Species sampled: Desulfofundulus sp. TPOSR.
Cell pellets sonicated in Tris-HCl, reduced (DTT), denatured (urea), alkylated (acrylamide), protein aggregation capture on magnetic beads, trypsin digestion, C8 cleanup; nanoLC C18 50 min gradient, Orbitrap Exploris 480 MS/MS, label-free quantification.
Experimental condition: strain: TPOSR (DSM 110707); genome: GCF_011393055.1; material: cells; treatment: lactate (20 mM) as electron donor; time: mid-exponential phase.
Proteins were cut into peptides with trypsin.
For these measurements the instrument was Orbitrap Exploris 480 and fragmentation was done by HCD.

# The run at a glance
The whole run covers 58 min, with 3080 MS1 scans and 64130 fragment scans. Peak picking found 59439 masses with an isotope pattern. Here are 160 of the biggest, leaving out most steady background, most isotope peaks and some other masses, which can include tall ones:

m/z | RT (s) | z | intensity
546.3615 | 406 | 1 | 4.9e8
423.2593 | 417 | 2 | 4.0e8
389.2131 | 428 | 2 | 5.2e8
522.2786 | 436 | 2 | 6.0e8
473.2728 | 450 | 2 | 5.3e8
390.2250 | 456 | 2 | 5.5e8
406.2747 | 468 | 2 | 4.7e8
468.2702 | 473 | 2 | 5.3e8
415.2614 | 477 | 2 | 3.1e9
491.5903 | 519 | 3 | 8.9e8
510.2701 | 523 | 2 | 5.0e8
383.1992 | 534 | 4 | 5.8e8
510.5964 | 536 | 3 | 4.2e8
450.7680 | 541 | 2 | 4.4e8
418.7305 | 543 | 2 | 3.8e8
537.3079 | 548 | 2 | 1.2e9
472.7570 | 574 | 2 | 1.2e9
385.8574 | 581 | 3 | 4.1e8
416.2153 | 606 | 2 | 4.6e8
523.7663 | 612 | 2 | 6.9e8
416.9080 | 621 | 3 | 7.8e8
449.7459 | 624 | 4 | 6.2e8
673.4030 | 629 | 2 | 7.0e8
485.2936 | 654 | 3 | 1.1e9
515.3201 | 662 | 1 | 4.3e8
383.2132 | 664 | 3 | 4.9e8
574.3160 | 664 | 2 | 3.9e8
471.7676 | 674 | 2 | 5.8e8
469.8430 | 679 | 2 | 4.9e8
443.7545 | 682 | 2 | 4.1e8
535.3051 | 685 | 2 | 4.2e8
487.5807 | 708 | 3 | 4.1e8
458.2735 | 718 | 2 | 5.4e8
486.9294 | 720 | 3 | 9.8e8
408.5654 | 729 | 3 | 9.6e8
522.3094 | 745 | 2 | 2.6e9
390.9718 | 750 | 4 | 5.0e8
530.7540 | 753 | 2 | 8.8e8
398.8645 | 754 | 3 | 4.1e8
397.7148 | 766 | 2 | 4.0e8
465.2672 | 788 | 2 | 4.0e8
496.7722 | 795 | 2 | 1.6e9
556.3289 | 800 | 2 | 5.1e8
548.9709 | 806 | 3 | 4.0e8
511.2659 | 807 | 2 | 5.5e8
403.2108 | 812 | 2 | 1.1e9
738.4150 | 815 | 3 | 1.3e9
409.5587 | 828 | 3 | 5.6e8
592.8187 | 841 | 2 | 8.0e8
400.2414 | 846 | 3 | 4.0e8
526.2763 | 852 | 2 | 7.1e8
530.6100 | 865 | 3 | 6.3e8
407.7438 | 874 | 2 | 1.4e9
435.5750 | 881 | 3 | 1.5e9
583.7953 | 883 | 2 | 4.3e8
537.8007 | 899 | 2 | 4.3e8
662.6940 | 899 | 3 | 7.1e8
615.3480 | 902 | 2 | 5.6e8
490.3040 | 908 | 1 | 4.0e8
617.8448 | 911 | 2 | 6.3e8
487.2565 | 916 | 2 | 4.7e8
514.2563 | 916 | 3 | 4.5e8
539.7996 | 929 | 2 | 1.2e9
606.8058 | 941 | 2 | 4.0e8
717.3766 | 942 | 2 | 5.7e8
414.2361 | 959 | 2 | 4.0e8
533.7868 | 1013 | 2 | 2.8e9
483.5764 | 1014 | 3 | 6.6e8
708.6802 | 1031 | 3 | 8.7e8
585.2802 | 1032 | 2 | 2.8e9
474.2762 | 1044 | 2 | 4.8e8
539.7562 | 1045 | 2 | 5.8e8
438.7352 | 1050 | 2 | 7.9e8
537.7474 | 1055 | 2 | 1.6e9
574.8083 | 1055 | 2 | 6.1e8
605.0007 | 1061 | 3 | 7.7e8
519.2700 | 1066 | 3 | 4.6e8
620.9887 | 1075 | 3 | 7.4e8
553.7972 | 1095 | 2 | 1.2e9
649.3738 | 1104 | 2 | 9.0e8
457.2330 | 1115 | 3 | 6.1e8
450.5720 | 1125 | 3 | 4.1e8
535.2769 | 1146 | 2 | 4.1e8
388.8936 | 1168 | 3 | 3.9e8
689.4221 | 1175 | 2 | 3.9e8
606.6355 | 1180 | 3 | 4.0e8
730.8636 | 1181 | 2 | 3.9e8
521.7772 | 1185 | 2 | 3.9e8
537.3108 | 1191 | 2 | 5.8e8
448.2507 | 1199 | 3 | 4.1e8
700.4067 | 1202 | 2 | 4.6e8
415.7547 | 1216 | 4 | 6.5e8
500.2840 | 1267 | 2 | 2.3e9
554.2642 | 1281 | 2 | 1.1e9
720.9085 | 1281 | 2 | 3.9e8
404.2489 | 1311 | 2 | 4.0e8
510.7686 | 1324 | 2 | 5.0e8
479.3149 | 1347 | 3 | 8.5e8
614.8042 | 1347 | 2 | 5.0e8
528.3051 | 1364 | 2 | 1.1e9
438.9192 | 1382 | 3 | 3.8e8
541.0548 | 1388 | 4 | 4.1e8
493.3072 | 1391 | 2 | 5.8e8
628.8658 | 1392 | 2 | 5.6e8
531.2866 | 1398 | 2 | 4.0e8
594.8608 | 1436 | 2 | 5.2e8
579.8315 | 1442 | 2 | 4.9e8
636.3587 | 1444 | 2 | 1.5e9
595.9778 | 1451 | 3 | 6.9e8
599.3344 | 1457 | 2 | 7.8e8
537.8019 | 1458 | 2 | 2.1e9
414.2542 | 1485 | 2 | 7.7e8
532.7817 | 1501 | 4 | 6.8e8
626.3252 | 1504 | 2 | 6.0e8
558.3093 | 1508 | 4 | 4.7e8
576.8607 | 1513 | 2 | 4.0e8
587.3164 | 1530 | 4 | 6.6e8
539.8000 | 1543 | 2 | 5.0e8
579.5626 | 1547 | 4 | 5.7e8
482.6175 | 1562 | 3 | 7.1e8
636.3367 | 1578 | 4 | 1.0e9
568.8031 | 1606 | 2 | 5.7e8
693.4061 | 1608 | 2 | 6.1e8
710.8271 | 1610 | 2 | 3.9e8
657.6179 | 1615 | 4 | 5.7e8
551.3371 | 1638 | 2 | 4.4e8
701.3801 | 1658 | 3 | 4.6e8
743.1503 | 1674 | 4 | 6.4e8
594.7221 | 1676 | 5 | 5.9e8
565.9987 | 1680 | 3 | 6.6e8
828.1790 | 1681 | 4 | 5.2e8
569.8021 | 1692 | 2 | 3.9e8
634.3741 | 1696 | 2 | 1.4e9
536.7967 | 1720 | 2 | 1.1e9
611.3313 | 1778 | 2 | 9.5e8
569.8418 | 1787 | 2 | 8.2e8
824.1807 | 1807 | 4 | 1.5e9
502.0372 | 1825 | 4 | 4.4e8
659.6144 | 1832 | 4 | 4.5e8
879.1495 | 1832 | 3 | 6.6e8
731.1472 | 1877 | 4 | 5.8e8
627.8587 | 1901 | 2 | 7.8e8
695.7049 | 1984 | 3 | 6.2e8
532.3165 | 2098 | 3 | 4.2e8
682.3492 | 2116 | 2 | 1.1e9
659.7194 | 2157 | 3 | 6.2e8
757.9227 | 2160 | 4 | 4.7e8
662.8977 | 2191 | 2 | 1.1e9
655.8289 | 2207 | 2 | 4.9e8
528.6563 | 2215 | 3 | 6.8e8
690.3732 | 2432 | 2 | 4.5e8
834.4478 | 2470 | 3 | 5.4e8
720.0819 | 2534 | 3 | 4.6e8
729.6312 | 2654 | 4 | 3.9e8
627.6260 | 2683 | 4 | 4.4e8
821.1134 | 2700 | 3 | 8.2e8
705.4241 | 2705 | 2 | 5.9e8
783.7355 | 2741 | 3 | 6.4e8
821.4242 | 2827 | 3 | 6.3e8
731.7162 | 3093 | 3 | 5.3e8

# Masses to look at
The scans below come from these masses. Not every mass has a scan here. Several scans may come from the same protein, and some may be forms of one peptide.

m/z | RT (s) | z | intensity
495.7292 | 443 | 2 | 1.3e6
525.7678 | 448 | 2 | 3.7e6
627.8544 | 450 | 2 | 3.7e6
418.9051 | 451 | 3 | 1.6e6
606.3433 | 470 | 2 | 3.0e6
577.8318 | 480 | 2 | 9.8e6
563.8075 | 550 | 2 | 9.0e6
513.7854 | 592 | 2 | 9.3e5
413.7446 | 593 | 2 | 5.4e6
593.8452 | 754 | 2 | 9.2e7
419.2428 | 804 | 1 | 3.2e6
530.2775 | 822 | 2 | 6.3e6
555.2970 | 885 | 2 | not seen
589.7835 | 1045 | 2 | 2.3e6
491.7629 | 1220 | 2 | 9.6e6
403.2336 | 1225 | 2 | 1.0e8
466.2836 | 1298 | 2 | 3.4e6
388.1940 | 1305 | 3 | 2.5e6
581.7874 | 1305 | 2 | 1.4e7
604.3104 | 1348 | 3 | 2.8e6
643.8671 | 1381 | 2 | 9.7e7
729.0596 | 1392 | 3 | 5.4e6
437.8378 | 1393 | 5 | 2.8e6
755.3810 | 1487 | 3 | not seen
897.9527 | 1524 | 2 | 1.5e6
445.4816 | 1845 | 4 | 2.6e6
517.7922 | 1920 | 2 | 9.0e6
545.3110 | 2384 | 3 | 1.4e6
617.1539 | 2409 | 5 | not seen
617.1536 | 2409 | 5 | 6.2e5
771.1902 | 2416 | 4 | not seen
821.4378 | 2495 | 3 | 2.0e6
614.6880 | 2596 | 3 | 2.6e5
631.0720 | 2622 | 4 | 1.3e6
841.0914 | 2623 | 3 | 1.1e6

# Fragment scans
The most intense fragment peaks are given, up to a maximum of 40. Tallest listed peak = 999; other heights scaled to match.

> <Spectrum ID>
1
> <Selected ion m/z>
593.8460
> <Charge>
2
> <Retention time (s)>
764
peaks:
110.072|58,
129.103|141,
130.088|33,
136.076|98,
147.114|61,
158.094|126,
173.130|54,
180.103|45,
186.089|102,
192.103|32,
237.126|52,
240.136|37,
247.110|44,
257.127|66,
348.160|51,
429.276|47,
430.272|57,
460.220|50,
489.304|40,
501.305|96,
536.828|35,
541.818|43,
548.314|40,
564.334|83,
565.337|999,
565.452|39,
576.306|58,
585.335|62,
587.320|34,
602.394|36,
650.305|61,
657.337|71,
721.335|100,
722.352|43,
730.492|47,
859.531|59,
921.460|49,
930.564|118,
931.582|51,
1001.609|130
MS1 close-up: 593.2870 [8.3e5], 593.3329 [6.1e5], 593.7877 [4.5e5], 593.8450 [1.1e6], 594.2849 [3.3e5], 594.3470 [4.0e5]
Interpretation: NAAAEKITLQK
Conf.: 99%
Alternatives: none
Annotation: y1-H2O at 129.103, y1-NH3 at 130.088, y1 at 147.114, a2 at 158.094, b2 at 186.089, b3 at 257.127, y7²⁺ at 430.272, y4 at 489.304, y9²⁺ at 501.305, y10²⁺ at 536.828, precursor-NH3²⁺ at 585.335, y5 at 602.394, y6 at 730.492, y7 at 859.531, y8 at 930.564, y9 at 1001.609

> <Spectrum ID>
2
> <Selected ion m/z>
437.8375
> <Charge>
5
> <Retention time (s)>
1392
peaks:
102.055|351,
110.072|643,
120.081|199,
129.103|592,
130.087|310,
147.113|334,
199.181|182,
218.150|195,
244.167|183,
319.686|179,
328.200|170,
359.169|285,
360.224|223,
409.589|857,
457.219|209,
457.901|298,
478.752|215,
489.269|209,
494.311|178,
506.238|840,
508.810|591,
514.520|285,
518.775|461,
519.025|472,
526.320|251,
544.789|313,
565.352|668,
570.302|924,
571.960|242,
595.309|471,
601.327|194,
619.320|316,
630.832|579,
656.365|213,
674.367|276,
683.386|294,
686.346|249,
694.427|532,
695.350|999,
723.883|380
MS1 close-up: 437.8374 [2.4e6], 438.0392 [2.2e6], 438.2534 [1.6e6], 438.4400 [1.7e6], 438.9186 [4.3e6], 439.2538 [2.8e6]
Interpretation: ILRENGIEAYK[Acetyl]VMHEAAAK
Conf.: 90%
Alternatives: none
Annotation: imm(E) at 102.055, imm(H) at 110.072, y1-H2O at 129.103, y1-NH3 at 130.087, y1 at 147.113, a2 at 199.181, y2 at 218.150, y4 at 360.224, int. RENG at 457.219, y5 at 489.269, b4-H2O at 494.311, y10²⁺ at 595.309, y11²⁺ at 630.832, b11-H2O²⁺ at 656.365, b6 at 683.386, y12-H2O²⁺ at 686.346, y12²⁺ at 695.350
Further peaks fit a co-eluting peptide: RSDFITVHLPK/3 at m/z 438.25, with y2 at 244.167, b3 at 359.169, b4 at 506.238, b5 at 619.320, y6 at 694.427

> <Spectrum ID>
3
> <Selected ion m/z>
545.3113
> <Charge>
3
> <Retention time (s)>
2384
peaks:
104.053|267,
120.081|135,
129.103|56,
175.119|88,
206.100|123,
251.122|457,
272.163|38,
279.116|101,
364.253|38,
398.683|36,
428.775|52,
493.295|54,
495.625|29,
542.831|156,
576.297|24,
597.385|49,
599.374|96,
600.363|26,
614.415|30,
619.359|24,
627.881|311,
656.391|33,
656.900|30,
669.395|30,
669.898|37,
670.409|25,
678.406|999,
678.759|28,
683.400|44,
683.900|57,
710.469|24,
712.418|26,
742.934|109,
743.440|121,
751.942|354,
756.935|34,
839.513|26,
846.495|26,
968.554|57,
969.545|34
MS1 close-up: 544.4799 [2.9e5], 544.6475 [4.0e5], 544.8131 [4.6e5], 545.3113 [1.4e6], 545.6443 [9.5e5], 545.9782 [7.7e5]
Interpretation: MFTGLVEEIGILRR
Conf.: 99%
Alternatives: none
Annotation: imm(M) at 104.053, imm(F) at 120.081, y1 at 175.119, a2 at 251.122, int. TGL at 272.163, b2 at 279.116, y6²⁺ at 364.253, y7²⁺ at 428.775, y8²⁺ at 493.295, y9²⁺ at 542.831, y5-NH3 at 597.385, y10²⁺ at 599.374, y5 at 614.415, y11²⁺ at 627.881, y12-H2O²⁺ at 669.395, y12-NH3²⁺ at 669.898, y12²⁺ at 678.406, y6-NH3 at 710.469, y13-H2O²⁺ at 742.934, y13-H2O²⁺ isotope at 743.440, y13²⁺ at 751.942, y7-NH3 at 839.513, y8-NH3 at 968.554

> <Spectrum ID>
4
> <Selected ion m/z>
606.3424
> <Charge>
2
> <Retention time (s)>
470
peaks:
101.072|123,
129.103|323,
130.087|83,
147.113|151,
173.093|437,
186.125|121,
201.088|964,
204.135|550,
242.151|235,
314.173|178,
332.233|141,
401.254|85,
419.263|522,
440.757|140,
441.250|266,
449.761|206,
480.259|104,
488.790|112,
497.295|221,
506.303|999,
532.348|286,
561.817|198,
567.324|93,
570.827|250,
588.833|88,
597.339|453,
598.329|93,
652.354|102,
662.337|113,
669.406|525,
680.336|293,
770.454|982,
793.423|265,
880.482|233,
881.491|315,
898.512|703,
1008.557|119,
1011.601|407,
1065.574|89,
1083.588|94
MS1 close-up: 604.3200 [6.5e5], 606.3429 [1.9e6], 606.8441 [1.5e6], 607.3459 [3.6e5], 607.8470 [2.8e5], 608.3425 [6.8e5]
Interpretation: AEIQTHISKGK
Conf.: 99%
Alternatives: none
Annotation: imm(Q) at 101.072, y1-H2O at 129.103, y1-NH3 at 130.087, y1 at 147.113, a2 at 173.093, y2-H2O at 186.125, b2 at 201.088, y2 at 204.135, int. IQ at 242.151, b3 at 314.173, y3 at 332.233, y4-H2O at 401.254, y4 at 419.263, y8-H2O²⁺ at 440.757, y8-NH3²⁺ at 441.250, y8²⁺ at 449.761, int. IQTH at 480.259, y9-H2O²⁺ at 497.295, y9²⁺ at 506.303, y5 at 532.348, y10-H2O²⁺ at 561.817, y10²⁺ at 570.827, precursor-H2O²⁺ at 597.339, y6 at 669.406, b6 at 680.336, y7 at 770.454, b7 at 793.423, y8-NH3 at 881.491, y8 at 898.512, b9 at 1008.557, y9 at 1011.601, b10 at 1065.574

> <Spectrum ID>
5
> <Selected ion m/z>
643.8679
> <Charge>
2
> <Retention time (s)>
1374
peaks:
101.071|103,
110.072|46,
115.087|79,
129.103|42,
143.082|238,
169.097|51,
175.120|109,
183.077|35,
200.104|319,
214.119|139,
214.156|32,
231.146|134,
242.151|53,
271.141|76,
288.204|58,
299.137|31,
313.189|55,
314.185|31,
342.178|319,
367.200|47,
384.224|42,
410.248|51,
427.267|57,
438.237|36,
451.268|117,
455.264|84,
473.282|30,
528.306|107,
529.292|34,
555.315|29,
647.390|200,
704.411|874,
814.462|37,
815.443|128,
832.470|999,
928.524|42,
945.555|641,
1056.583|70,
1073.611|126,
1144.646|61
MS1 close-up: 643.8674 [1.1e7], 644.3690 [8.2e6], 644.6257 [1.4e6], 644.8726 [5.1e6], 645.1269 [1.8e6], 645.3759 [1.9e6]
Interpretation: AAAQIQGPVYIR
Conf.: 99%
Alternatives: none
Annotation: imm(Q) at 101.071, a2 at 115.087, b2 at 143.082, y1 at 175.120, int. AQ at 200.104, b3 at 214.119, int. QI-CO at 214.156, int. QI at 242.151, int. AAQ at 271.141, y2 at 288.204, int. AQI at 313.189, a4 at 314.185, b4 at 342.178, int. AAQI at 384.224, a5 at 427.267, b5-NH3 at 438.237, y3 at 451.268, b5 at 455.264, y8²⁺ at 473.282, y5 at 647.390, y6 at 704.411, y7-NH3 at 815.443, y7 at 832.470, y8-NH3 at 928.524, y8 at 945.555, y9-NH3 at 1056.583, y9 at 1073.611, y10 at 1144.646

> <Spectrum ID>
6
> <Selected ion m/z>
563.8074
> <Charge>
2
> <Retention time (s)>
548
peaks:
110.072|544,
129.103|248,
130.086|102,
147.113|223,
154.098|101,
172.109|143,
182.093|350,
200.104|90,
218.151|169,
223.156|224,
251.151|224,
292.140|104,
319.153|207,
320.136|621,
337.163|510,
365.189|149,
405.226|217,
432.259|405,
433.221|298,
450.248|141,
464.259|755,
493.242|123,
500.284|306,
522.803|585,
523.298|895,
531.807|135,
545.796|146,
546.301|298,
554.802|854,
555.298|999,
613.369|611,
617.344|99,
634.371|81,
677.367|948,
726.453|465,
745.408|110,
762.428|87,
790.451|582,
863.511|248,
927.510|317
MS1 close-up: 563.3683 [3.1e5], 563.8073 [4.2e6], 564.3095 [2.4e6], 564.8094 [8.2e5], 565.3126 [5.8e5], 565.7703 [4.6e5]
Interpretation: QAHILAQM[Oxidation]AK
Conf.: 99%
Alternatives: none
Annotation: imm(H) at 110.072, y1-H2O at 129.103, y1-NH3 at 130.086, y1 at 147.113, a2 at 172.109, b2-H2O at 182.093, b2 at 200.104, y2 at 218.151, int. HI-CO at 223.156, int. HI at 251.151, b3-H2O at 319.153, b3-NH3 at 320.136, b3 at 337.163, y3 at 365.189, y8-CH4SO²⁺ at 432.259, b4-NH3 at 433.221, b4 at 450.248, y8²⁺ at 464.259, y4 at 493.242, y5-CH4SO at 500.284, precursor-CH4SO²⁺ at 531.807, b5-NH3 at 546.301, precursor-H2O²⁺ at 554.802, precursor-NH3²⁺ at 555.298, y6-CH4SO at 613.369, b6-NH3 at 617.344, b6 at 634.371, y6 at 677.367, y7-CH4SO at 726.453, b7-NH3 at 745.408, b7 at 762.428, y7 at 790.451, y8-CH4SO at 863.511, y8 at 927.510

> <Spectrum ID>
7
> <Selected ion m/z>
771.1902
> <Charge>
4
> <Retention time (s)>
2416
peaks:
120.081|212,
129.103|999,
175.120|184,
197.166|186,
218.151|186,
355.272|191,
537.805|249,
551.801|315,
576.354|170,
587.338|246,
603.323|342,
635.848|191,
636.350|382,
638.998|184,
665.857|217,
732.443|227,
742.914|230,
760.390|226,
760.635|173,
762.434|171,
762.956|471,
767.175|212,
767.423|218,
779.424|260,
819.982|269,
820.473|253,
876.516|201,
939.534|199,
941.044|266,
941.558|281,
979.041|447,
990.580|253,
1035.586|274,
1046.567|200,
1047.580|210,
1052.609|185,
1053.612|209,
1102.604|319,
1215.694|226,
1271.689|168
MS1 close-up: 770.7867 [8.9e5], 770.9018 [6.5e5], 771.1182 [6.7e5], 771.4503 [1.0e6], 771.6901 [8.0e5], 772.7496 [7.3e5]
Interpretation: IFREKDAELVEINPLVLSGEKLIAADAK
Conf.: 90%
Alternatives: none
Annotation: imm(F) at 120.081, y1-H2O at 129.103, y2 at 218.151, b9²⁺ at 551.801, b11²⁺ at 665.857, y27⁴⁺ at 742.914, y15²⁺ at 762.956, b13²⁺ at 779.424, y16²⁺ at 819.982, y17²⁺ at 876.516, y18²⁺ at 941.044, b17²⁺ at 990.580, b9 at 1102.604, y12 at 1215.694
Further peaks fit a co-eluting peptide: KILPENPFIVLDQAGVGKLMK/3 at m/z 770.78, with b3 at 355.272, y5 at 576.354, y7 at 732.443, b8 at 939.534, y10 at 1046.567

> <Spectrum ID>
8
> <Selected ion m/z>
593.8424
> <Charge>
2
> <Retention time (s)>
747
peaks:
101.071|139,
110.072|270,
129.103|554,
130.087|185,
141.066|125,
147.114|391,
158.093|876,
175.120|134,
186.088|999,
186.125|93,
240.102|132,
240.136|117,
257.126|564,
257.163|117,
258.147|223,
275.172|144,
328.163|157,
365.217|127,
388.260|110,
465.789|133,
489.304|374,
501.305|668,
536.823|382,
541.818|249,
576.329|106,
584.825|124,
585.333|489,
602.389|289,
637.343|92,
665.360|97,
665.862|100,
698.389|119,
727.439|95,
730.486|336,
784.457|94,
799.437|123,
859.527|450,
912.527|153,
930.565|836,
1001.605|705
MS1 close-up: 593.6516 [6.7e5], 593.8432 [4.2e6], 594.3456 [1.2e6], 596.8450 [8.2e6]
Same precursor as scan 1 and at about the same time. Shared peaks include scan 1's y4, y5, y6, y7, y8, y9, y9²⁺ and y10²⁺.
Interpretation: NAAAEKITLQK
Conf.: 90%
Alternatives: none
Annotation: imm(Q) at 101.071, y1-H2O at 129.103, y1-NH3 at 130.087, y1 at 147.114, a2 at 158.093, b2 at 186.088, b3-NH3 at 240.102, b3 at 257.126, y2-H2O at 257.163, y2-NH3 at 258.147, y2 at 275.172, b4 at 328.163, y3 at 388.260, y8²⁺ at 465.789, y4 at 489.304, y9²⁺ at 501.305, y10²⁺ at 536.823, precursor-NH3²⁺ at 585.333, y5 at 602.389, b7 at 698.389, y6 at 730.486, b8 at 799.437, y7 at 859.527, b9 at 912.527, y8 at 930.565, y9 at 1001.605

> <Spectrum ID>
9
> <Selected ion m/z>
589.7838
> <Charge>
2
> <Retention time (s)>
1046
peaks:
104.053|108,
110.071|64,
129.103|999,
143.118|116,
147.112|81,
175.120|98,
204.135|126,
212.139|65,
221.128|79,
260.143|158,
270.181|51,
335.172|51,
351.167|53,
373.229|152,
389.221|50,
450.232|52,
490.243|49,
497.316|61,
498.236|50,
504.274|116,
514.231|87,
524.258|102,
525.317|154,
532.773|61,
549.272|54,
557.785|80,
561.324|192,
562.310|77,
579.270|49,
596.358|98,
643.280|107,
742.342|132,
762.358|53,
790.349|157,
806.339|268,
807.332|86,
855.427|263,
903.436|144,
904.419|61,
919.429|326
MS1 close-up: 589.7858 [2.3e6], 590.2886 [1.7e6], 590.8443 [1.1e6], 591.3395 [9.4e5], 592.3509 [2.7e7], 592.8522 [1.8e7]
Interpretation: MKLYEYM[Oxidation]GK
Conf.: 99%
Alternatives: none
Annotation: imm(M) at 104.053, y1-H2O at 129.103, y1 at 147.112, y2 at 204.135, b2 at 260.143, y3 at 351.167, b3 at 373.229, y4-CH4SO at 450.232, y4 at 514.231, y8²⁺ at 524.258, precursor-CH4SO²⁺ at 557.785, y5 at 643.280, y6-CH4SO at 742.342, y6 at 806.339, y7-CH4SO at 855.427, y7 at 919.429

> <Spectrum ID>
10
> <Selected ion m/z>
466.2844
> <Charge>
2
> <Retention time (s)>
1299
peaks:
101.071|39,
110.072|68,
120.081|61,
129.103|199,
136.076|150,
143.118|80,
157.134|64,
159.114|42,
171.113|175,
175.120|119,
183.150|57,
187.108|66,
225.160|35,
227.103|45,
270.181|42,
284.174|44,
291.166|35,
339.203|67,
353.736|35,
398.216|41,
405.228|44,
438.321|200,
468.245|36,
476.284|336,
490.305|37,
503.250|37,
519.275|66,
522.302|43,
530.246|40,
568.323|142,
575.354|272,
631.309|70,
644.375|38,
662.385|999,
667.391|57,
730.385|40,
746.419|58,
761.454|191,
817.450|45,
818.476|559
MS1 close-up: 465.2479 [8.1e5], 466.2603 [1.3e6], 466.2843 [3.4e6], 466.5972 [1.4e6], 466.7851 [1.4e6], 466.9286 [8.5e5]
Interpretation: LGVSVSTLR
Conf.: 99%
Alternatives: none
Annotation: a2 at 143.118, int. VS-CO at 159.114, b2 at 171.113, y1 at 175.120, int. VS at 187.108, b3 at 270.181, b4-H2O at 339.203, y4 at 476.284, y5 at 575.354, y6-H2O at 644.375, y6 at 662.385, y7 at 761.454, y8 at 818.476
Further peaks fit a co-eluting peptide: YPEIQVVAVNHK/3 at m/z 466.26, with y2 at 284.174, y3 at 398.216, b4 at 503.250, y5 at 568.323, b5 at 631.309, y6 at 667.391, b6 at 730.385

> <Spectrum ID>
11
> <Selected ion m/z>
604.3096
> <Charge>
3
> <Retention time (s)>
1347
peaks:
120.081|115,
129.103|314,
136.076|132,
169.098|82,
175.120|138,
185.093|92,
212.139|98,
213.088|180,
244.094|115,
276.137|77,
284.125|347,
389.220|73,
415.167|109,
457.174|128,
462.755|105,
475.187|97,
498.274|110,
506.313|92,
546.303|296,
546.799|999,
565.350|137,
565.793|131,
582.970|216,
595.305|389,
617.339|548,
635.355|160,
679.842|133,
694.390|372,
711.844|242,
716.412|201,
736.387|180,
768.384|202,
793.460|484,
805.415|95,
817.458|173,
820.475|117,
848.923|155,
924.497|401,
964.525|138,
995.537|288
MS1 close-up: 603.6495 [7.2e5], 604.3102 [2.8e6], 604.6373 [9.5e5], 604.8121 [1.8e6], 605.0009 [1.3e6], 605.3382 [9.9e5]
Interpretation: M[Oxidation]KLYEYM[Oxidation]GKELFAR
Conf.: 90%
Alternatives: none
Annotation: imm(F) at 120.081, imm(Y) at 136.076, y1 at 175.120, b2-CH4SO at 212.139, b2 at 276.137, b3 at 389.220, y4 at 506.313, y9²⁺ at 565.793, precursor-CH4SO³⁺ at 582.970, y5-H2O at 617.339, y5 at 635.355, y11-CH4SO²⁺ at 679.842, y11²⁺ at 711.844, y12-CH4SO²⁺ at 736.387, y12²⁺ at 768.384, y7 at 820.475

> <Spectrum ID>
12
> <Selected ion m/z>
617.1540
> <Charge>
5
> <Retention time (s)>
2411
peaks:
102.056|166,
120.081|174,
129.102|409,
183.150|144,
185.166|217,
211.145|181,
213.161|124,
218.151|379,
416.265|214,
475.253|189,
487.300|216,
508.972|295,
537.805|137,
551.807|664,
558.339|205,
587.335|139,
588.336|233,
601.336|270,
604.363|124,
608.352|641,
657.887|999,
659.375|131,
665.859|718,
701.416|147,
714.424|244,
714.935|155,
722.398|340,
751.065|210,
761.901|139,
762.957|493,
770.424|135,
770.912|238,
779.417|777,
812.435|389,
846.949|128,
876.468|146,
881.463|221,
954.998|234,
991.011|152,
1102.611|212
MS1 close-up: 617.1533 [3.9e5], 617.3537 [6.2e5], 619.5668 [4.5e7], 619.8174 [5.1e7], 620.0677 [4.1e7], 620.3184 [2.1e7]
Same neutral mass as scan 7, at another charge and at about the same time. Recurring here: that scan's b9²⁺, b11²⁺, b13²⁺, y2 and y15²⁺.
Interpretation: IFREKDAELVEINPLVLSGEKLIAADAK
Conf.: 90%
Alternatives: none
Annotation: imm(E) at 102.056, imm(F) at 120.081, y1-H2O at 129.102, int. PL-CO at 183.150, int. LV-CO at 185.166, int. PL at 211.145, int. LV at 213.161, y2 at 218.151, y5 at 475.253, y15³⁺ at 508.972, b9²⁺ at 551.807, y6 at 588.336, b10²⁺ at 601.336, y12²⁺ at 608.352, y13²⁺ at 657.887, b11²⁺ at 665.859, y7 at 701.416, y14²⁺ at 714.424, b12²⁺ at 722.398, y15²⁺ at 762.957, b13-NH3²⁺ at 770.912, b13²⁺ at 779.417

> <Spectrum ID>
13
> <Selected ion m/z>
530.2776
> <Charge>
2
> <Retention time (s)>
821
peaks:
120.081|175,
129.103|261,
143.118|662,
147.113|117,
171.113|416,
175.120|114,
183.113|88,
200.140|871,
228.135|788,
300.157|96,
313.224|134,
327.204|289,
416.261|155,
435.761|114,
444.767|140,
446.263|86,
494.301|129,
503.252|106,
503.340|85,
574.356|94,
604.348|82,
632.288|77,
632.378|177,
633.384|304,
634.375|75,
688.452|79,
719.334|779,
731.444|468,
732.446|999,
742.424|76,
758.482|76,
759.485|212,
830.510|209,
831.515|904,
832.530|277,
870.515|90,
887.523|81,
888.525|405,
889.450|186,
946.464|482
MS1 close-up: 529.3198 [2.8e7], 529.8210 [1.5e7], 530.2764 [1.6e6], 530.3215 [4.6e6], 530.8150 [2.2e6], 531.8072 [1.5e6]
Interpretation: LGGLSEEQAR
Conf.: 99%
Alternatives: none
Annotation: a2 at 143.118, b2 at 171.113, y1 at 175.120, a3 at 200.140, b3 at 228.135, y6 at 719.334, y9 at 946.464

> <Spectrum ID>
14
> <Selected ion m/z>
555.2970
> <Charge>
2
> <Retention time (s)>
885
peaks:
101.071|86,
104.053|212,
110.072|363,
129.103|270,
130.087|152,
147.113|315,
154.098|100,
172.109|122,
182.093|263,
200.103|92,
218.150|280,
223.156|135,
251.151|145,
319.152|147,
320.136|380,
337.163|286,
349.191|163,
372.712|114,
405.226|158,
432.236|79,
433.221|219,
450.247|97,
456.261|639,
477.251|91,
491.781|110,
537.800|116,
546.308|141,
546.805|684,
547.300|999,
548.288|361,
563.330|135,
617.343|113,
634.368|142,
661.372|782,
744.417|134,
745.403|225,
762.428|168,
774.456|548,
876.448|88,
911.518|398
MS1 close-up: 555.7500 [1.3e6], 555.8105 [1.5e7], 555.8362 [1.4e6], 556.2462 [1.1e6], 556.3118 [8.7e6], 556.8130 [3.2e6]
Against scan 6, the neutral mass is about 17.02 Da lighter. The peaks in common include that scan's y1 and y2. Moved by the same mass: scan 6's b3 to 320.136, b4 to 433.221, b6 to 617.343, b7 to 745.403.
Interpretation: [Gln->pyro-Glu]-QAHILAQM[Oxidation]AK
Conf.: 98%
Alternatives: none
Annotation: imm(Q) at 101.071, imm(M) at 104.053, imm(H) at 110.072, y1-H2O at 129.103, y1-NH3 at 130.087, y1 at 147.113, y2 at 218.150, b3 at 320.136, a4 at 405.226, b4 at 433.221, b5 at 546.308, b6 at 617.343, b7 at 745.403

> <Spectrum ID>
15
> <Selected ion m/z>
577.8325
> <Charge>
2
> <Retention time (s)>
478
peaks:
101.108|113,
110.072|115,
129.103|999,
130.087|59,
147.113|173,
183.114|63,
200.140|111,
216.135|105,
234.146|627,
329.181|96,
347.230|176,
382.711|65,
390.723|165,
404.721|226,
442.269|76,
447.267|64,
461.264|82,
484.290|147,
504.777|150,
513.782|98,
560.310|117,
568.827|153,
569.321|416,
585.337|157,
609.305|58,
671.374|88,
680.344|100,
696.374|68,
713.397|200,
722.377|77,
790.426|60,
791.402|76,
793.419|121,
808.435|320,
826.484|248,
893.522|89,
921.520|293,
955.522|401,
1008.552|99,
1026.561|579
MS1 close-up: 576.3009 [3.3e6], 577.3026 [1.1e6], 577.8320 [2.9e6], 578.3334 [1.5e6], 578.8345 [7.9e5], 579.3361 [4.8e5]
Interpretation: KAEIQTHISK
Conf.: 99%
Alternatives: none
Annotation: a1 at 101.108, imm(H) at 110.072, y1-H2O at 129.103, y1-NH3 at 130.087, y1 at 147.113, b2-NH3 at 183.114, b2 at 200.140, y2-H2O at 216.135, y2 at 234.146, b3 at 329.181, y3 at 347.230, b7²⁺ at 404.721, b4 at 442.269, b8²⁺ at 461.264, y4 at 484.290, b9²⁺ at 504.777, y9²⁺ at 513.782, precursor-H2O²⁺ at 568.827, precursor-NH3²⁺ at 569.321, y5 at 585.337, b6 at 671.374, y6-NH3 at 696.374, y6 at 713.397, b7-H2O at 790.426, b7-NH3 at 791.402, b7 at 808.435, y7 at 826.484, a8 at 893.522, b8 at 921.520, y8 at 955.522, b9 at 1008.552, y9 at 1026.561

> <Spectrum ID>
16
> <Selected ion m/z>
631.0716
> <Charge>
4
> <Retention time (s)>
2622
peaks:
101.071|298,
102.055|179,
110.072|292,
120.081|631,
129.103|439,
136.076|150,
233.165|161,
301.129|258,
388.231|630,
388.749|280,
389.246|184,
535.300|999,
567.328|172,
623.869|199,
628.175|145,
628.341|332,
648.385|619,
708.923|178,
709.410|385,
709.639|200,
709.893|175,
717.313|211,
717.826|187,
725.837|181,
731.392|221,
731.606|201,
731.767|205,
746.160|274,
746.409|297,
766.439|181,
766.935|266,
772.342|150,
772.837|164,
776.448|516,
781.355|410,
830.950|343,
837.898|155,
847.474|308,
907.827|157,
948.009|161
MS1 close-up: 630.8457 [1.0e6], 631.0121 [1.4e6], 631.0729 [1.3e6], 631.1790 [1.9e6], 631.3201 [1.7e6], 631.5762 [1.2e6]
Interpretation: HYYYEKGYTLDQLAQLFGVGR
Conf.: 90%
Alternatives: none
Annotation: imm(Q) at 101.071, imm(E) at 102.055, imm(H) at 110.072, imm(F) at 120.081, imm(Y) at 136.076, b2 at 301.129, y4 at 388.231, y5 at 535.300, y6 at 648.385, b12-H2O²⁺ at 772.342, b12-NH3²⁺ at 772.837, y7 at 776.448, b12²⁺ at 781.355, b13²⁺ at 837.898, y8 at 847.474, y17²⁺ at 948.009

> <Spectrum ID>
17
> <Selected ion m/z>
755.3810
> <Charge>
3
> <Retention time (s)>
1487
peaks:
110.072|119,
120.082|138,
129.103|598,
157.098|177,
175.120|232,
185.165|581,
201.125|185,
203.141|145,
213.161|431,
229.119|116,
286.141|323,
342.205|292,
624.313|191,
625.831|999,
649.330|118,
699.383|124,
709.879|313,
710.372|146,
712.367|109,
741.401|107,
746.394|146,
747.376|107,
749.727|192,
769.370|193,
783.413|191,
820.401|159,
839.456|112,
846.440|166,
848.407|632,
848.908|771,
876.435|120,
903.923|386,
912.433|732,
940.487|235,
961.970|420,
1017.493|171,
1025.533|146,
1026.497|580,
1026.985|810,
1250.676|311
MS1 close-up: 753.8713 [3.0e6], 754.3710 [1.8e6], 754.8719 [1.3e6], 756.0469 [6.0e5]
Interpretation: LVEVQGTGEEASFTREELNR
Conf.: 90%
Alternatives: none
Annotation: imm(F) at 120.082, y1 at 175.120, a2 at 185.165, int. VE-CO at 201.125, b2 at 213.161, int. VE at 229.119, b3 at 342.205, b7-NH3 at 710.372, y13²⁺ at 769.370, y15²⁺ at 848.407, y15²⁺ isotope at 848.908, y16-NH3²⁺ at 903.923, y16²⁺ at 912.433, y17²⁺ at 961.970, y18-H2O²⁺ at 1017.493, y18²⁺ at 1026.497

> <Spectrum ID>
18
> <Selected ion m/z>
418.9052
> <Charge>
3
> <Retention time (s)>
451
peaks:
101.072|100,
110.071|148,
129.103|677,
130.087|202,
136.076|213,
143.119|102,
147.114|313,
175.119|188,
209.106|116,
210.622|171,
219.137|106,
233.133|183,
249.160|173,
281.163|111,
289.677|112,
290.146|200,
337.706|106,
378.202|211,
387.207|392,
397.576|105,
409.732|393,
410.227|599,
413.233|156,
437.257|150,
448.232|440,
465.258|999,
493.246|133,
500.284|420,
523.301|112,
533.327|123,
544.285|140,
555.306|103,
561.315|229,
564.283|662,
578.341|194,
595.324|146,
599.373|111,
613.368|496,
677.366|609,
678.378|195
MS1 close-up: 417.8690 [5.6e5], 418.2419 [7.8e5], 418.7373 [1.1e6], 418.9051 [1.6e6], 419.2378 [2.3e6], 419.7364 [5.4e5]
Compared with scan 6, this peptide measures about 128.09 Da heavier. The peaks in common include scan 6's y1, y4 and y6. Moved by the same mass: that scan's b3 to 465.258 (b4 here), b4 to 578.341 (b5 here).
Interpretation: KQAHILAQM[Oxidation]AK
Conf.: 99%
Alternatives: none
Annotation: imm(Q) at 101.072, imm(H) at 110.071, y1-H2O at 129.103, y1-NH3 at 130.087, y1 at 147.114, int. AH at 209.106, b4²⁺ at 233.133, b5-NH3²⁺ at 281.163, b5²⁺ at 289.677, b6-NH3²⁺ at 337.706, precursor-CH4SO³⁺ at 397.576, precursor-NH3³⁺ at 413.233, b8-NH3²⁺ at 437.257, b4-NH3 at 448.232, b4 at 465.258, y4 at 493.246, y5-CH4SO at 500.284, b5-NH3 at 561.315, y5 at 564.283, b5 at 578.341, y6-CH4SO at 613.368, y6 at 677.366

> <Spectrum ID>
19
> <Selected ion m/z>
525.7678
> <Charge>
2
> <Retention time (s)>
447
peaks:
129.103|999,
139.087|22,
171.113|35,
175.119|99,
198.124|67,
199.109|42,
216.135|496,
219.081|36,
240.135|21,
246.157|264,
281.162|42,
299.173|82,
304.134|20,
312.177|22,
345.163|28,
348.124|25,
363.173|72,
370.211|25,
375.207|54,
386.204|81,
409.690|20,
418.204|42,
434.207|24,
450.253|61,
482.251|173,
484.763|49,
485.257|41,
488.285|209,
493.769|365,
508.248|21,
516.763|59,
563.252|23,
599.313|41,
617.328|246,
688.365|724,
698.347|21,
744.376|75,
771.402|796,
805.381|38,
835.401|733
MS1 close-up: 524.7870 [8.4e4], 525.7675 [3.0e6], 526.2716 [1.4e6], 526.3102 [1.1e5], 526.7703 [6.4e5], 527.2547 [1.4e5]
Interpretation: SKM[Oxidation]AEIEAR
Conf.: 99%
Alternatives: none
Annotation: y1 at 175.119, b2-H2O at 198.124, b2-NH3 at 199.109, b2 at 216.135, int. M[Oxidation]A at 219.081, y2 at 246.157, b3-CH4SO at 299.173, b3-H2O at 345.163, int. M[Oxidation]AE at 348.124, b3 at 363.173, b4-CH4SO at 370.211, y7-CH4SO²⁺ at 386.204, y7-NH3²⁺ at 409.690, y7²⁺ at 418.204, b4 at 434.207, y8-CH4SO²⁺ at 450.253, y8²⁺ at 482.251, y4 at 488.285, precursor-CH4SO²⁺ at 493.769, precursor-H2O²⁺ at 516.763, b5 at 563.252, y5-H2O at 599.313, y5 at 617.328, y6 at 688.365, y7-CH4SO at 771.402, b7 at 805.381, y7 at 835.401

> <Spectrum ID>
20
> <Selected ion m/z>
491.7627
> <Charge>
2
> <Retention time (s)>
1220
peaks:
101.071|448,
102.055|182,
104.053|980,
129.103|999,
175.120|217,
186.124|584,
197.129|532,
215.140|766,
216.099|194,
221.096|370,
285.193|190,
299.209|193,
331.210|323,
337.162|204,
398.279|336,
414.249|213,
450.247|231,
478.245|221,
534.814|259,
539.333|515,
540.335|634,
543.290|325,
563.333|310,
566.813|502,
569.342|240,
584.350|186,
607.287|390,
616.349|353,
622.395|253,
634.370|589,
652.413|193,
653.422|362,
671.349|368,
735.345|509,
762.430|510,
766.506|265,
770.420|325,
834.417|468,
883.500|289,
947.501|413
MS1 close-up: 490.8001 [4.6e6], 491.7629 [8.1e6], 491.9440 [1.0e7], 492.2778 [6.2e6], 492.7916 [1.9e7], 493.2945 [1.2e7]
Compared with scan 6, this peptide measures about 144.09 Da lighter. The peaks in common include that scan's b3, b4, b6 and b7. Moved by the same mass: scan 6's y3 to 221.096 (y2 here).
Interpretation: QAHILAQMA
Conf.: 98%
Alternatives: none
Annotation: a1 at 101.071, imm(M) at 104.053, y2 at 221.096, b3 at 337.162, b4 at 450.247, b5 at 563.333, b6 at 634.370, b7 at 762.430

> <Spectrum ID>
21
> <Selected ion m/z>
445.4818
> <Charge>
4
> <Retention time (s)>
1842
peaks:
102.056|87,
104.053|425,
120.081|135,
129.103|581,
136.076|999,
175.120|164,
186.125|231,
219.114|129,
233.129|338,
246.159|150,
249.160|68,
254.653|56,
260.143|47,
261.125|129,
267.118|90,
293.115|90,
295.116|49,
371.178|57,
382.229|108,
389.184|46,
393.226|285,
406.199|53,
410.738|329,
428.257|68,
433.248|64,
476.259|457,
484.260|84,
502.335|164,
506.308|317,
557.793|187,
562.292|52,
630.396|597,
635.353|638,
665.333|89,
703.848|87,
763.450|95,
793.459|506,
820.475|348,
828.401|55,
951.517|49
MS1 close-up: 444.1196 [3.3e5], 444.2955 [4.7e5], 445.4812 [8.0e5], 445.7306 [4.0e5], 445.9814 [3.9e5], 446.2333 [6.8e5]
Relative to scan 11, this peptide measures about 32.01 Da lighter. Recurring here: scan 11's y1, y4, y5 and y7.
Interpretation: MKLYEYMGKELFAR
Conf.: 99%
Alternatives: none
Annotation: imm(E) at 102.056, imm(M) at 104.053, imm(F) at 120.081, imm(Y) at 136.076, y1 at 175.120, int. GK at 186.125, int. FA at 219.114, y2 at 246.159, b2 at 260.143, int. YE at 293.115, y6²⁺ at 382.229, y3 at 393.226, int. LYE at 406.199, y7²⁺ at 410.738, y8²⁺ at 476.259, y4 at 506.308, y9²⁺ at 557.793, y5 at 635.353, b5 at 665.333, y11²⁺ at 703.848, y6 at 763.450, y7 at 820.475, b6 at 828.401, y8 at 951.517

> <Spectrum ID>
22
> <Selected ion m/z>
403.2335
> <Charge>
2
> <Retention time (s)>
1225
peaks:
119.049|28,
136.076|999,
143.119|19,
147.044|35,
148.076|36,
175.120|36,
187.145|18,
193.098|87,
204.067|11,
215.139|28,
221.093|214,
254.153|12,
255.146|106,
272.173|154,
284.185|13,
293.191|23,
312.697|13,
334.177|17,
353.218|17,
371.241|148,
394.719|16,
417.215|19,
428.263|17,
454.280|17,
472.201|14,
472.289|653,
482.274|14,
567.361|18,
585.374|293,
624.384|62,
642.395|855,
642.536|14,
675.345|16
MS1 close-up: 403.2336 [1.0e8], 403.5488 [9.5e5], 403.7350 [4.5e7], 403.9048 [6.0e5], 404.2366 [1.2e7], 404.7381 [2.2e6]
Interpretation: YGLTVPR
Conf.: 99%
Alternatives: none
Annotation: imm(Y) at 136.076, y1 at 175.120, int. LT-CO at 187.145, a2 at 193.098, int. LT at 215.139, b2 at 221.093, y2-NH3 at 255.146, y2 at 272.173, y5-H2O²⁺ at 284.185, y5²⁺ at 293.191, y6-H2O²⁺ at 312.697, b3 at 334.177, y3 at 371.241, precursor-NH3²⁺ at 394.719, b4-H2O at 417.215, y4-H2O at 454.280, y4 at 472.289, y5-H2O at 567.361, y5 at 585.374, y6-H2O at 624.384, y6 at 642.395

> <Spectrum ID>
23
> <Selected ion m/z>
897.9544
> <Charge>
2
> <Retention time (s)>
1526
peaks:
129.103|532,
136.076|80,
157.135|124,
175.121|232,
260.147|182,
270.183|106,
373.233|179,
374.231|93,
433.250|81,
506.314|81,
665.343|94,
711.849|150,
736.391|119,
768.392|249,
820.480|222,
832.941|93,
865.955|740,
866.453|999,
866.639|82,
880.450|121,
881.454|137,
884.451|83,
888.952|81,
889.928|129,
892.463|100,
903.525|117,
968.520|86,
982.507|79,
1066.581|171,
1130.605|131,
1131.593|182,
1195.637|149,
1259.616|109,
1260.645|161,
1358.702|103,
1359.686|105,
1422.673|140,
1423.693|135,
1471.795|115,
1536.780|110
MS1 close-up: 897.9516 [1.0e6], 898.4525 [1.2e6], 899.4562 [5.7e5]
Relative to scan 11, the neutral mass is about 16.01 Da lighter. Shared peaks include that scan's y1, y4, y7, y11²⁺ and y12²⁺.
Interpretation: MKLYEYM[Oxidation]GKELFAR
Conf.: 99%
Alternatives: none
Annotation: imm(Y) at 136.076, y1 at 175.121, b2 at 260.147, b3 at 373.233, y4 at 506.314, b5 at 665.343, y11²⁺ at 711.849, y12-CH4SO²⁺ at 736.391, y12²⁺ at 768.392, y7 at 820.480, precursor-H2O²⁺ at 888.952, y9-CH4SO at 1066.581, y10 at 1259.616, y11 at 1422.673

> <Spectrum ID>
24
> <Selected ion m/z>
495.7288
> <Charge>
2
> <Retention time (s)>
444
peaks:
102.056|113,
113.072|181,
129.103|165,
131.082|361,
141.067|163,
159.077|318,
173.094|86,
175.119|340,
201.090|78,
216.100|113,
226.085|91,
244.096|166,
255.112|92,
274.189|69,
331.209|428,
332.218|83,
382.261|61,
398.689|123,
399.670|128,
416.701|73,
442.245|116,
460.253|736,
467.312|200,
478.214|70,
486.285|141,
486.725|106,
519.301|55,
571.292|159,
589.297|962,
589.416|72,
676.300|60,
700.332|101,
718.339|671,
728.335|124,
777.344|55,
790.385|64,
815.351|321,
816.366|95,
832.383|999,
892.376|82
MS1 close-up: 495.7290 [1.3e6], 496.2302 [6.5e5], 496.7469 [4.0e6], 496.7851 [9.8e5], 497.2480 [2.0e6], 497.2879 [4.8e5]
Interpretation: GTNEEEGVR
Conf.: 99%
Alternatives: none
Annotation: imm(E) at 102.056, a2 at 131.082, b2-H2O at 141.067, b2 at 159.077, y1 at 175.119, int. TN at 216.100, int. NE-H2O at 226.085, int. NE at 244.096, b3-H2O at 255.112, y2 at 274.189, y3 at 331.209, y4-H2O at 442.245, y4 at 460.253, precursor-H2O²⁺ at 486.725, y5 at 589.297, y6-H2O at 700.332, y6 at 718.339, y7-NH3 at 815.351, y7 at 832.383

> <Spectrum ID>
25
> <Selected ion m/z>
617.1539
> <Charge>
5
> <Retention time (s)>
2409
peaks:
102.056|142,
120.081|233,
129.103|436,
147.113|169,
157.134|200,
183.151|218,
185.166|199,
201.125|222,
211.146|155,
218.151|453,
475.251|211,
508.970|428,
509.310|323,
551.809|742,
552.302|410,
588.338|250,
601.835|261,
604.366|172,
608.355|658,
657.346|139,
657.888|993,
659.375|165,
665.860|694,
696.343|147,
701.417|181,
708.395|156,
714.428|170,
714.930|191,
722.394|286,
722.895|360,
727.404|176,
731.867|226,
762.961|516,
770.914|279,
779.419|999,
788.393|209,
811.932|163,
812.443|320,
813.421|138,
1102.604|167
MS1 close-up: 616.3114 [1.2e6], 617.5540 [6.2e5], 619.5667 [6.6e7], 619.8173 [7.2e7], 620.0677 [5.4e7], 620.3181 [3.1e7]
The same precursor as scan 12 and at about the same time. The peaks in common include scan 12's y5, y6, y7, y12²⁺, y13²⁺, y14²⁺, y15²⁺ and y15³⁺.
Interpretation: IFREKDAELVEINPLVLSGEKLIAADAK
Conf.: 90%
Alternatives: none
Annotation: imm(E) at 102.056, imm(F) at 120.081, y1-H2O at 129.103, y1 at 147.113, int. PL-CO at 183.151, y2-NH3 at 201.125, int. PL at 211.146, y2 at 218.151, y5 at 475.251, y15³⁺ at 508.970, b9²⁺ at 551.809, b14³⁺ at 552.302, y6 at 588.338, y12²⁺ at 608.355, b11-NH3²⁺ at 657.346, y13²⁺ at 657.888, b11²⁺ at 665.860, y7 at 701.417, y14²⁺ at 714.428, y14²⁺ isotope at 714.930, b12²⁺ at 722.394, b12²⁺ isotope at 722.895, y15²⁺ at 762.961, b13-NH3²⁺ at 770.914, b13²⁺ at 779.419, b9 at 1102.604

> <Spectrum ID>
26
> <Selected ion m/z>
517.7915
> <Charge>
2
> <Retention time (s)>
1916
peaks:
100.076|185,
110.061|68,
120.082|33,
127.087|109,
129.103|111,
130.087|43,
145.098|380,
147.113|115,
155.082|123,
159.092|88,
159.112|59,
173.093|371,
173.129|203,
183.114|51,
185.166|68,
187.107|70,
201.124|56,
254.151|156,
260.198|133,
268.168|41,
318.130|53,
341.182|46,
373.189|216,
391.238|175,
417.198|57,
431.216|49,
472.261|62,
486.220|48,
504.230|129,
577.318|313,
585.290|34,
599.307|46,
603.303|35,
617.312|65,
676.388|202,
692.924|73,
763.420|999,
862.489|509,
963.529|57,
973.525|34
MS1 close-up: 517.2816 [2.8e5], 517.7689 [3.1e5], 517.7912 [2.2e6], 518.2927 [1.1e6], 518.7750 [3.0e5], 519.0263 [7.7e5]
Interpretation: ATVSVWMLK
Conf.: 99%
Alternatives: none
Annotation: y1-H2O at 129.103, y1-NH3 at 130.087, a2 at 145.098, y1 at 147.113, b2-H2O at 155.082, imm(W) at 159.092, int. VS-CO at 159.112, b2 at 173.093, int. TV-CO at 173.129, int. TV-H2O at 183.114, int. VS at 187.107, int. TV at 201.124, b3-H2O at 254.151, y2 at 260.198, int. WM at 318.130, b4-H2O at 341.182, int. SVW at 373.189, y3 at 391.238, int. VWM at 417.198, int. WML at 431.216, int. VSVW at 472.261, int. SVWM at 504.230, y4 at 577.318, y5 at 676.388, y6 at 763.420, y7 at 862.489, y8 at 963.529

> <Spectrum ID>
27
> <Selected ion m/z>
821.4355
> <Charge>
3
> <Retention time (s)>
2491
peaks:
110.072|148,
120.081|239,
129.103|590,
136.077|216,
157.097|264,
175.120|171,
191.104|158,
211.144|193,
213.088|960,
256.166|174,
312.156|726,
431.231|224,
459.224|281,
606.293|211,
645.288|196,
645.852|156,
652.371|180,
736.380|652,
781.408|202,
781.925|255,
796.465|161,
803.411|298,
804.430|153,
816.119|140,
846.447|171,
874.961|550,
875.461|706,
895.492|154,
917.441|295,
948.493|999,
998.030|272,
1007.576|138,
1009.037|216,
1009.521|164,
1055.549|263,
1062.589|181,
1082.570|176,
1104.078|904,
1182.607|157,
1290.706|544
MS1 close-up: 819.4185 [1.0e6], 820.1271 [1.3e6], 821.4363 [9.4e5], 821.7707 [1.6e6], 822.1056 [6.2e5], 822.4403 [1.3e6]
Interpretation: VGVPDVFGESGKPGELLEKYGLTA
Conf.: 99%
Alternatives: none
Annotation: imm(F) at 120.081, a2 at 129.103, imm(Y) at 136.077, b2 at 157.097, y2 at 191.104, int. PD at 213.088, b3 at 256.166, int. VPD at 312.156, int. PDVF at 459.224, int. PDVFGE at 645.288, y12²⁺ at 645.852, y6 at 652.371, y21³⁺ at 736.380, y7 at 781.408, y15²⁺ at 781.925, y16²⁺ at 846.447, y17²⁺ at 874.961, y17²⁺ isotope at 875.461, y18²⁺ at 948.493, y19²⁺ at 998.030, y9 at 1007.576, y20²⁺ at 1055.549, y21²⁺ at 1104.078, y12 at 1290.706

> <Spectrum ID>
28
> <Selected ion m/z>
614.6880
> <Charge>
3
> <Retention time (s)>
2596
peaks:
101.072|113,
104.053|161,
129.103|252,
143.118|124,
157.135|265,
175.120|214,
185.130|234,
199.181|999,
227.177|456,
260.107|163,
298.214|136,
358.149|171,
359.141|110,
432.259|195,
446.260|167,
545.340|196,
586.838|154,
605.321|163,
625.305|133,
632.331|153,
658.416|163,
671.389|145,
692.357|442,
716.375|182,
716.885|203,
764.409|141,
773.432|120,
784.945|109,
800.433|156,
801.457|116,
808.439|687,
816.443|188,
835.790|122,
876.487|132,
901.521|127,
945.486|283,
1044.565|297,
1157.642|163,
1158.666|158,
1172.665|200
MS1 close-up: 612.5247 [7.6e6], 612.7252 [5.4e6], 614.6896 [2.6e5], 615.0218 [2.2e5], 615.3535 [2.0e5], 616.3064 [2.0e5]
Interpretation: LIALMQKVEALADEGIK
Conf.: 99%
Alternatives: none
Annotation: imm(Q) at 101.072, imm(M) at 104.053, y1-H2O at 129.103, int. IA-CO at 157.135, int. IA at 185.130, a2 at 199.181, b2 at 227.177, int. MQ at 260.107, b3 at 298.214, y4 at 446.260, y11²⁺ at 586.838, y6 at 632.331, y13²⁺ at 716.375, y14-NH3²⁺ at 764.409, y15²⁺ at 808.439, y8 at 816.443, y9 at 945.486, y10 at 1044.565, y11 at 1172.665

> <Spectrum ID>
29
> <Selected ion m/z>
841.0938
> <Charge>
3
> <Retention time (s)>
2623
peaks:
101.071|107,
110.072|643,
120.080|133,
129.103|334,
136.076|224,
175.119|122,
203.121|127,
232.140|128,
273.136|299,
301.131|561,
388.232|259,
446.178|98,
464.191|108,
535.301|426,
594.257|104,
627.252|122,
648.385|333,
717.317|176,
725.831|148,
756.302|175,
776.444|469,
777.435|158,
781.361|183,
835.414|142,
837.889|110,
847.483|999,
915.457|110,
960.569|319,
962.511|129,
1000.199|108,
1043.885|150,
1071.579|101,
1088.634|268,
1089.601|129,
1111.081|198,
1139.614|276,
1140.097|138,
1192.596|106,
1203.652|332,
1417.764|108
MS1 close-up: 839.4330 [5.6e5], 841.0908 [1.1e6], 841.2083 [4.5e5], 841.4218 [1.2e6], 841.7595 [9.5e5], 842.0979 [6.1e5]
The same neutral mass as scan 16, in a different charge state and at about the same time. Recurring here: that scan's b2, b12²⁺, b13²⁺, y4, y5, y6, y7 and y8.
Interpretation: HYYYEKGYTLDQLAQLFGVGR
Conf.: 99%
Alternatives: none
Annotation: imm(Q) at 101.071, imm(H) at 110.072, imm(F) at 120.080, imm(Y) at 136.076, y1 at 175.119, y2 at 232.140, a2 at 273.136, b2 at 301.131, y4 at 388.232, b3-H2O at 446.178, b3 at 464.191, y5 at 535.301, b9-H2O²⁺ at 594.257, b4 at 627.252, y6 at 648.385, b11²⁺ at 717.317, b5 at 756.302, y7 at 776.444, b12²⁺ at 781.361, precursor-NH3³⁺ at 835.414, b13²⁺ at 837.889, y8 at 847.483, y9 at 960.569, y10-NH3 at 1071.579, y10 at 1088.634, y19²⁺ at 1111.081, y20²⁺ at 1192.596, y11 at 1203.652, y13 at 1417.764

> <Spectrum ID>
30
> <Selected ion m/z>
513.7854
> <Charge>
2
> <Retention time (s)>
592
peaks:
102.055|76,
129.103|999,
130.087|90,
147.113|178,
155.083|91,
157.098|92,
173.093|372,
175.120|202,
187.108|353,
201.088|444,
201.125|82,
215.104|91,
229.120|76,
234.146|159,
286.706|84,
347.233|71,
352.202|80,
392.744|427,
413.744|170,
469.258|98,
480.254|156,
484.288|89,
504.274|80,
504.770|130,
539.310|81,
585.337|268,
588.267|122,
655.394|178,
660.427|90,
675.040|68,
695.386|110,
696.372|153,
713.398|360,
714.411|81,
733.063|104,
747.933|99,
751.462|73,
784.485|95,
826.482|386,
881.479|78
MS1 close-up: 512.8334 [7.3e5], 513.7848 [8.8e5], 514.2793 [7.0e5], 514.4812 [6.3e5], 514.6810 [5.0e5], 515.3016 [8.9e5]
Compared with scan 15, the neutral mass is about 128.09 Da lighter. Shared peaks include that scan's y1, y2, y3, y4, y5, y6 and y7. Moved by the same mass: that scan's b3 to 201.088 (b2 here).
Interpretation: AEIQTHISK
Conf.: 99%
Alternatives: none
Annotation: imm(E) at 102.055, y1-H2O at 129.103, y1-NH3 at 130.087, y1 at 147.113, a2 at 173.093, b2 at 201.088, int. IS at 201.125, y2 at 234.146, y3 at 347.233, int. THI at 352.202, y7²⁺ at 413.744, y8-H2O²⁺ at 469.258, y4 at 484.288, y5 at 585.337, y6-H2O at 695.386, y6-NH3 at 696.372, y6 at 713.398, y7 at 826.482

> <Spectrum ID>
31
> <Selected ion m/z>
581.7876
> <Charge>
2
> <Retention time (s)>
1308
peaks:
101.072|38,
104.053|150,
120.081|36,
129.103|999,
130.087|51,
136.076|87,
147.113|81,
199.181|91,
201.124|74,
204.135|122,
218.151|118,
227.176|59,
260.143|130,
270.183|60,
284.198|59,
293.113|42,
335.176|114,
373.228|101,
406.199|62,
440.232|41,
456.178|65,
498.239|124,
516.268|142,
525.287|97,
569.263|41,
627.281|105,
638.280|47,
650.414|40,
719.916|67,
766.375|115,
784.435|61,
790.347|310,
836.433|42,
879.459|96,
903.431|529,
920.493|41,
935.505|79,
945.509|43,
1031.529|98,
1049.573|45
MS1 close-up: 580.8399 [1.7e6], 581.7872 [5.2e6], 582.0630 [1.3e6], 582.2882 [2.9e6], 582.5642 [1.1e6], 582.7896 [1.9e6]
Against scan 9, this peptide measures about 15.99 Da lighter. Shared peaks include that scan's b2, b3, y1 and y2. Shifted by that mass: scan 9's y3 to 335.176, y4 to 498.239, y5 to 627.281, y6 to 790.347, y7 to 903.431.
Interpretation: MKLYEYMGK
Conf.: 99%
Alternatives: none
Annotation: imm(M) at 104.053, y1-H2O at 129.103, y1-NH3 at 130.087, imm(Y) at 136.076, y1 at 147.113, y2 at 204.135, b2 at 260.143, int. YE at 293.113, y3 at 335.176, b3 at 373.228, int. LYE at 406.199, int. YEY at 456.178, y4 at 498.239, y8²⁺ at 516.268, int. LYEY at 569.263, y5 at 627.281, y6 at 790.347, y7 at 903.431, y8 at 1031.529

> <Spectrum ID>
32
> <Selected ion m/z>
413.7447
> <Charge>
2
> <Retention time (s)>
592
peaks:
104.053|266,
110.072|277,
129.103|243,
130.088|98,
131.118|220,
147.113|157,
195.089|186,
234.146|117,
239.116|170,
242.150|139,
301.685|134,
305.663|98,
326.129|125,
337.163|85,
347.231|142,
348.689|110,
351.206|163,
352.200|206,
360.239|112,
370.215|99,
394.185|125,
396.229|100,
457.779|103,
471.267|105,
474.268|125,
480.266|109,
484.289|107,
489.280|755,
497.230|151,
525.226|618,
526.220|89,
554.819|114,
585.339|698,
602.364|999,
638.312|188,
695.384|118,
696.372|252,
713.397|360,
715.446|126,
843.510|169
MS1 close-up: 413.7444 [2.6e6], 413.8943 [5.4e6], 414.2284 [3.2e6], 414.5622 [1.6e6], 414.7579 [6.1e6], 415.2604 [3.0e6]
Compared with scan 30, the neutral mass is about 200.08 Da lighter. The two peak together, so the shorter may have broken off the longer in the ion source. Recurring here: scan 30's y1, y2, y3, y4, y5 and y6.
Interpretation: IQTHISK
Conf.: 99%
Alternatives: none
Annotation: imm(H) at 110.072, y1-H2O at 129.103, y1-NH3 at 130.088, y1 at 147.113, y2 at 234.146, b2 at 242.150, y3 at 347.231, y6-NH3²⁺ at 348.689, int. THI at 352.200, y4 at 484.289, y5 at 585.339, y6-H2O at 695.384, y6-NH3 at 696.372, y6 at 713.397

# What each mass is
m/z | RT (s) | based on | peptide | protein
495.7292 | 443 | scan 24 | GTNEEEGVR | sucC
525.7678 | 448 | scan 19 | SKM[Oxidation]AEIEAR | Uncharacterized protein (A0A1M6KF00)
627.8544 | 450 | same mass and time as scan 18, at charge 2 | KQAHILAQM[Oxidation]AK | Rubredoxin-like domain-containing protein (A0A1M6LTJ8)
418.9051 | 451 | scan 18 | KQAHILAQM[Oxidation]AK | Rubredoxin-like domain-containing protein (A0A1M6LTJ8)
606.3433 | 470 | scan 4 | AEIQTHISKGK | Rubredoxin-like domain-containing protein (A0A1M6LTJ8)
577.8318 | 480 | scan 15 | KAEIQTHISK | Rubredoxin-like domain-containing protein (A0A1M6LTJ8)
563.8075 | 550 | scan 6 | QAHILAQM[Oxidation]AK | Rubredoxin-like domain-containing protein (A0A1M6LTJ8)
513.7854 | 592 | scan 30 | AEIQTHISK | Rubredoxin-like domain-containing protein (A0A1M6LTJ8)
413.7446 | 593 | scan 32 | IQTHISK | Rubredoxin-like domain-containing protein (A0A1M6LTJ8)
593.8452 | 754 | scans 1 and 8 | NAAAEKITLQK | Uncharacterized protein (A0A1M6KF00)
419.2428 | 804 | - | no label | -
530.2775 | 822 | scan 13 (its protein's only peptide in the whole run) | LGGLSEEQAR | Protein phosphatase (A0A1M6BP43) (rests on one peptide)
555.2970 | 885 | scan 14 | [Gln->pyro-Glu]-QAHILAQM[Oxidation]AK | Rubredoxin-like domain-containing protein (A0A1M6LTJ8)
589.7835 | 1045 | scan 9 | MKLYEYM[Oxidation]GK | sucC
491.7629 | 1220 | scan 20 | QAHILAQMA | Rubredoxin-like domain-containing protein (A0A1M6LTJ8)
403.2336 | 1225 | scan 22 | YGLTVPR | sucC
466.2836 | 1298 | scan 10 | LGVSVSTLR | DNA binding domain-containing protein, excisionase family (A0A1M6GEJ8)
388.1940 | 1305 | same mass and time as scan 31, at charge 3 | MKLYEYMGK | sucC
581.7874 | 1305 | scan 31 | MKLYEYMGK | sucC
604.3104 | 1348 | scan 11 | M[Oxidation]KLYEYM[Oxidation]GKELFAR | sucC
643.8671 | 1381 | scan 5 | AAAQIQGPVYIR | Transketolase (A0A1M6C240)
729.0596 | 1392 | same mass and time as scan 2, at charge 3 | ILRENGIEAYK[Acetyl]VMHEAAAK | sucC
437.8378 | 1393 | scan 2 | ILRENGIEAYK[Acetyl]VMHEAAAK | sucC
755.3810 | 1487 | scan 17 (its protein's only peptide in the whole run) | LVEVQGTGEEASFTREELNR | rph (rests on one peptide)
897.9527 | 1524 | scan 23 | MKLYEYM[Oxidation]GKELFAR | sucC
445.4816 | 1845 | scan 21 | MKLYEYMGKELFAR | sucC
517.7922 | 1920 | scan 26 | ATVSVWMLK | Uncharacterized protein (A0A1M6KF00)
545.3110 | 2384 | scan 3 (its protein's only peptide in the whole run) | MFTGLVEEIGILRR | Riboflavin synthase (A0A1M6KFS3) (rests on one peptide)
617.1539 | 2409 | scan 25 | IFREKDAELVEINPLVLSGEKLIAADAK | sucC
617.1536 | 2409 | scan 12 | IFREKDAELVEINPLVLSGEKLIAADAK | sucC
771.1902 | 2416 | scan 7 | IFREKDAELVEINPLVLSGEKLIAADAK | sucC
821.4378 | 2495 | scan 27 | VGVPDVFGESGKPGELLEKYGLTA | Transketolase (A0A1M6C240)
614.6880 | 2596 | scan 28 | LIALMQKVEALADEGIK | Rubredoxin-like domain-containing protein (A0A1M6LTJ8)
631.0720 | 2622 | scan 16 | HYYYEKGYTLDQLAQLFGVGR | Uncharacterized protein (A0A1M6KF00)
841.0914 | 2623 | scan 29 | HYYYEKGYTLDQLAQLFGVGR | Uncharacterized protein (A0A1M6KF00)

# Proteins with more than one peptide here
- Scans 1, 8, 16, 19, 26 and 29: 4 peptides of Uncharacterized protein (SAMN02745219_02862, A0A1M6KF00, Desulfofundulus thermosubterraneus). These scans cover residues 6-14, 25-54 and 75-85 of its 85 residues.
- Scans 2, 7, 9, 11, 12, 21, 22, 23, 24, 25 and 31: 6 peptides of Succinate--CoA ligase [ADP-forming] subunit beta (sucC, A0A1M6BK30, Desulfofundulus thermosubterraneus). These scans cover residues 1-21, 176-203 and 335-362 of its 371 residues.
- Scans 4, 6, 14, 15, 18, 20, 28, 30 and 32: 8 peptides of Rubredoxin-like domain-containing protein (SAMN02745219_03240, A0A1M6LTJ8, Desulfofundulus thermosubterraneus). These scans cover residues 55-71 and 87-108 of its 110 residues.
- Scans 5 and 27: 2 peptides of Transketolase (SAMN02745219_00566, A0A1M6C240, Desulfofundulus thermosubterraneus). These scans cover residues 150-161 and 274-297 of its 314 residues.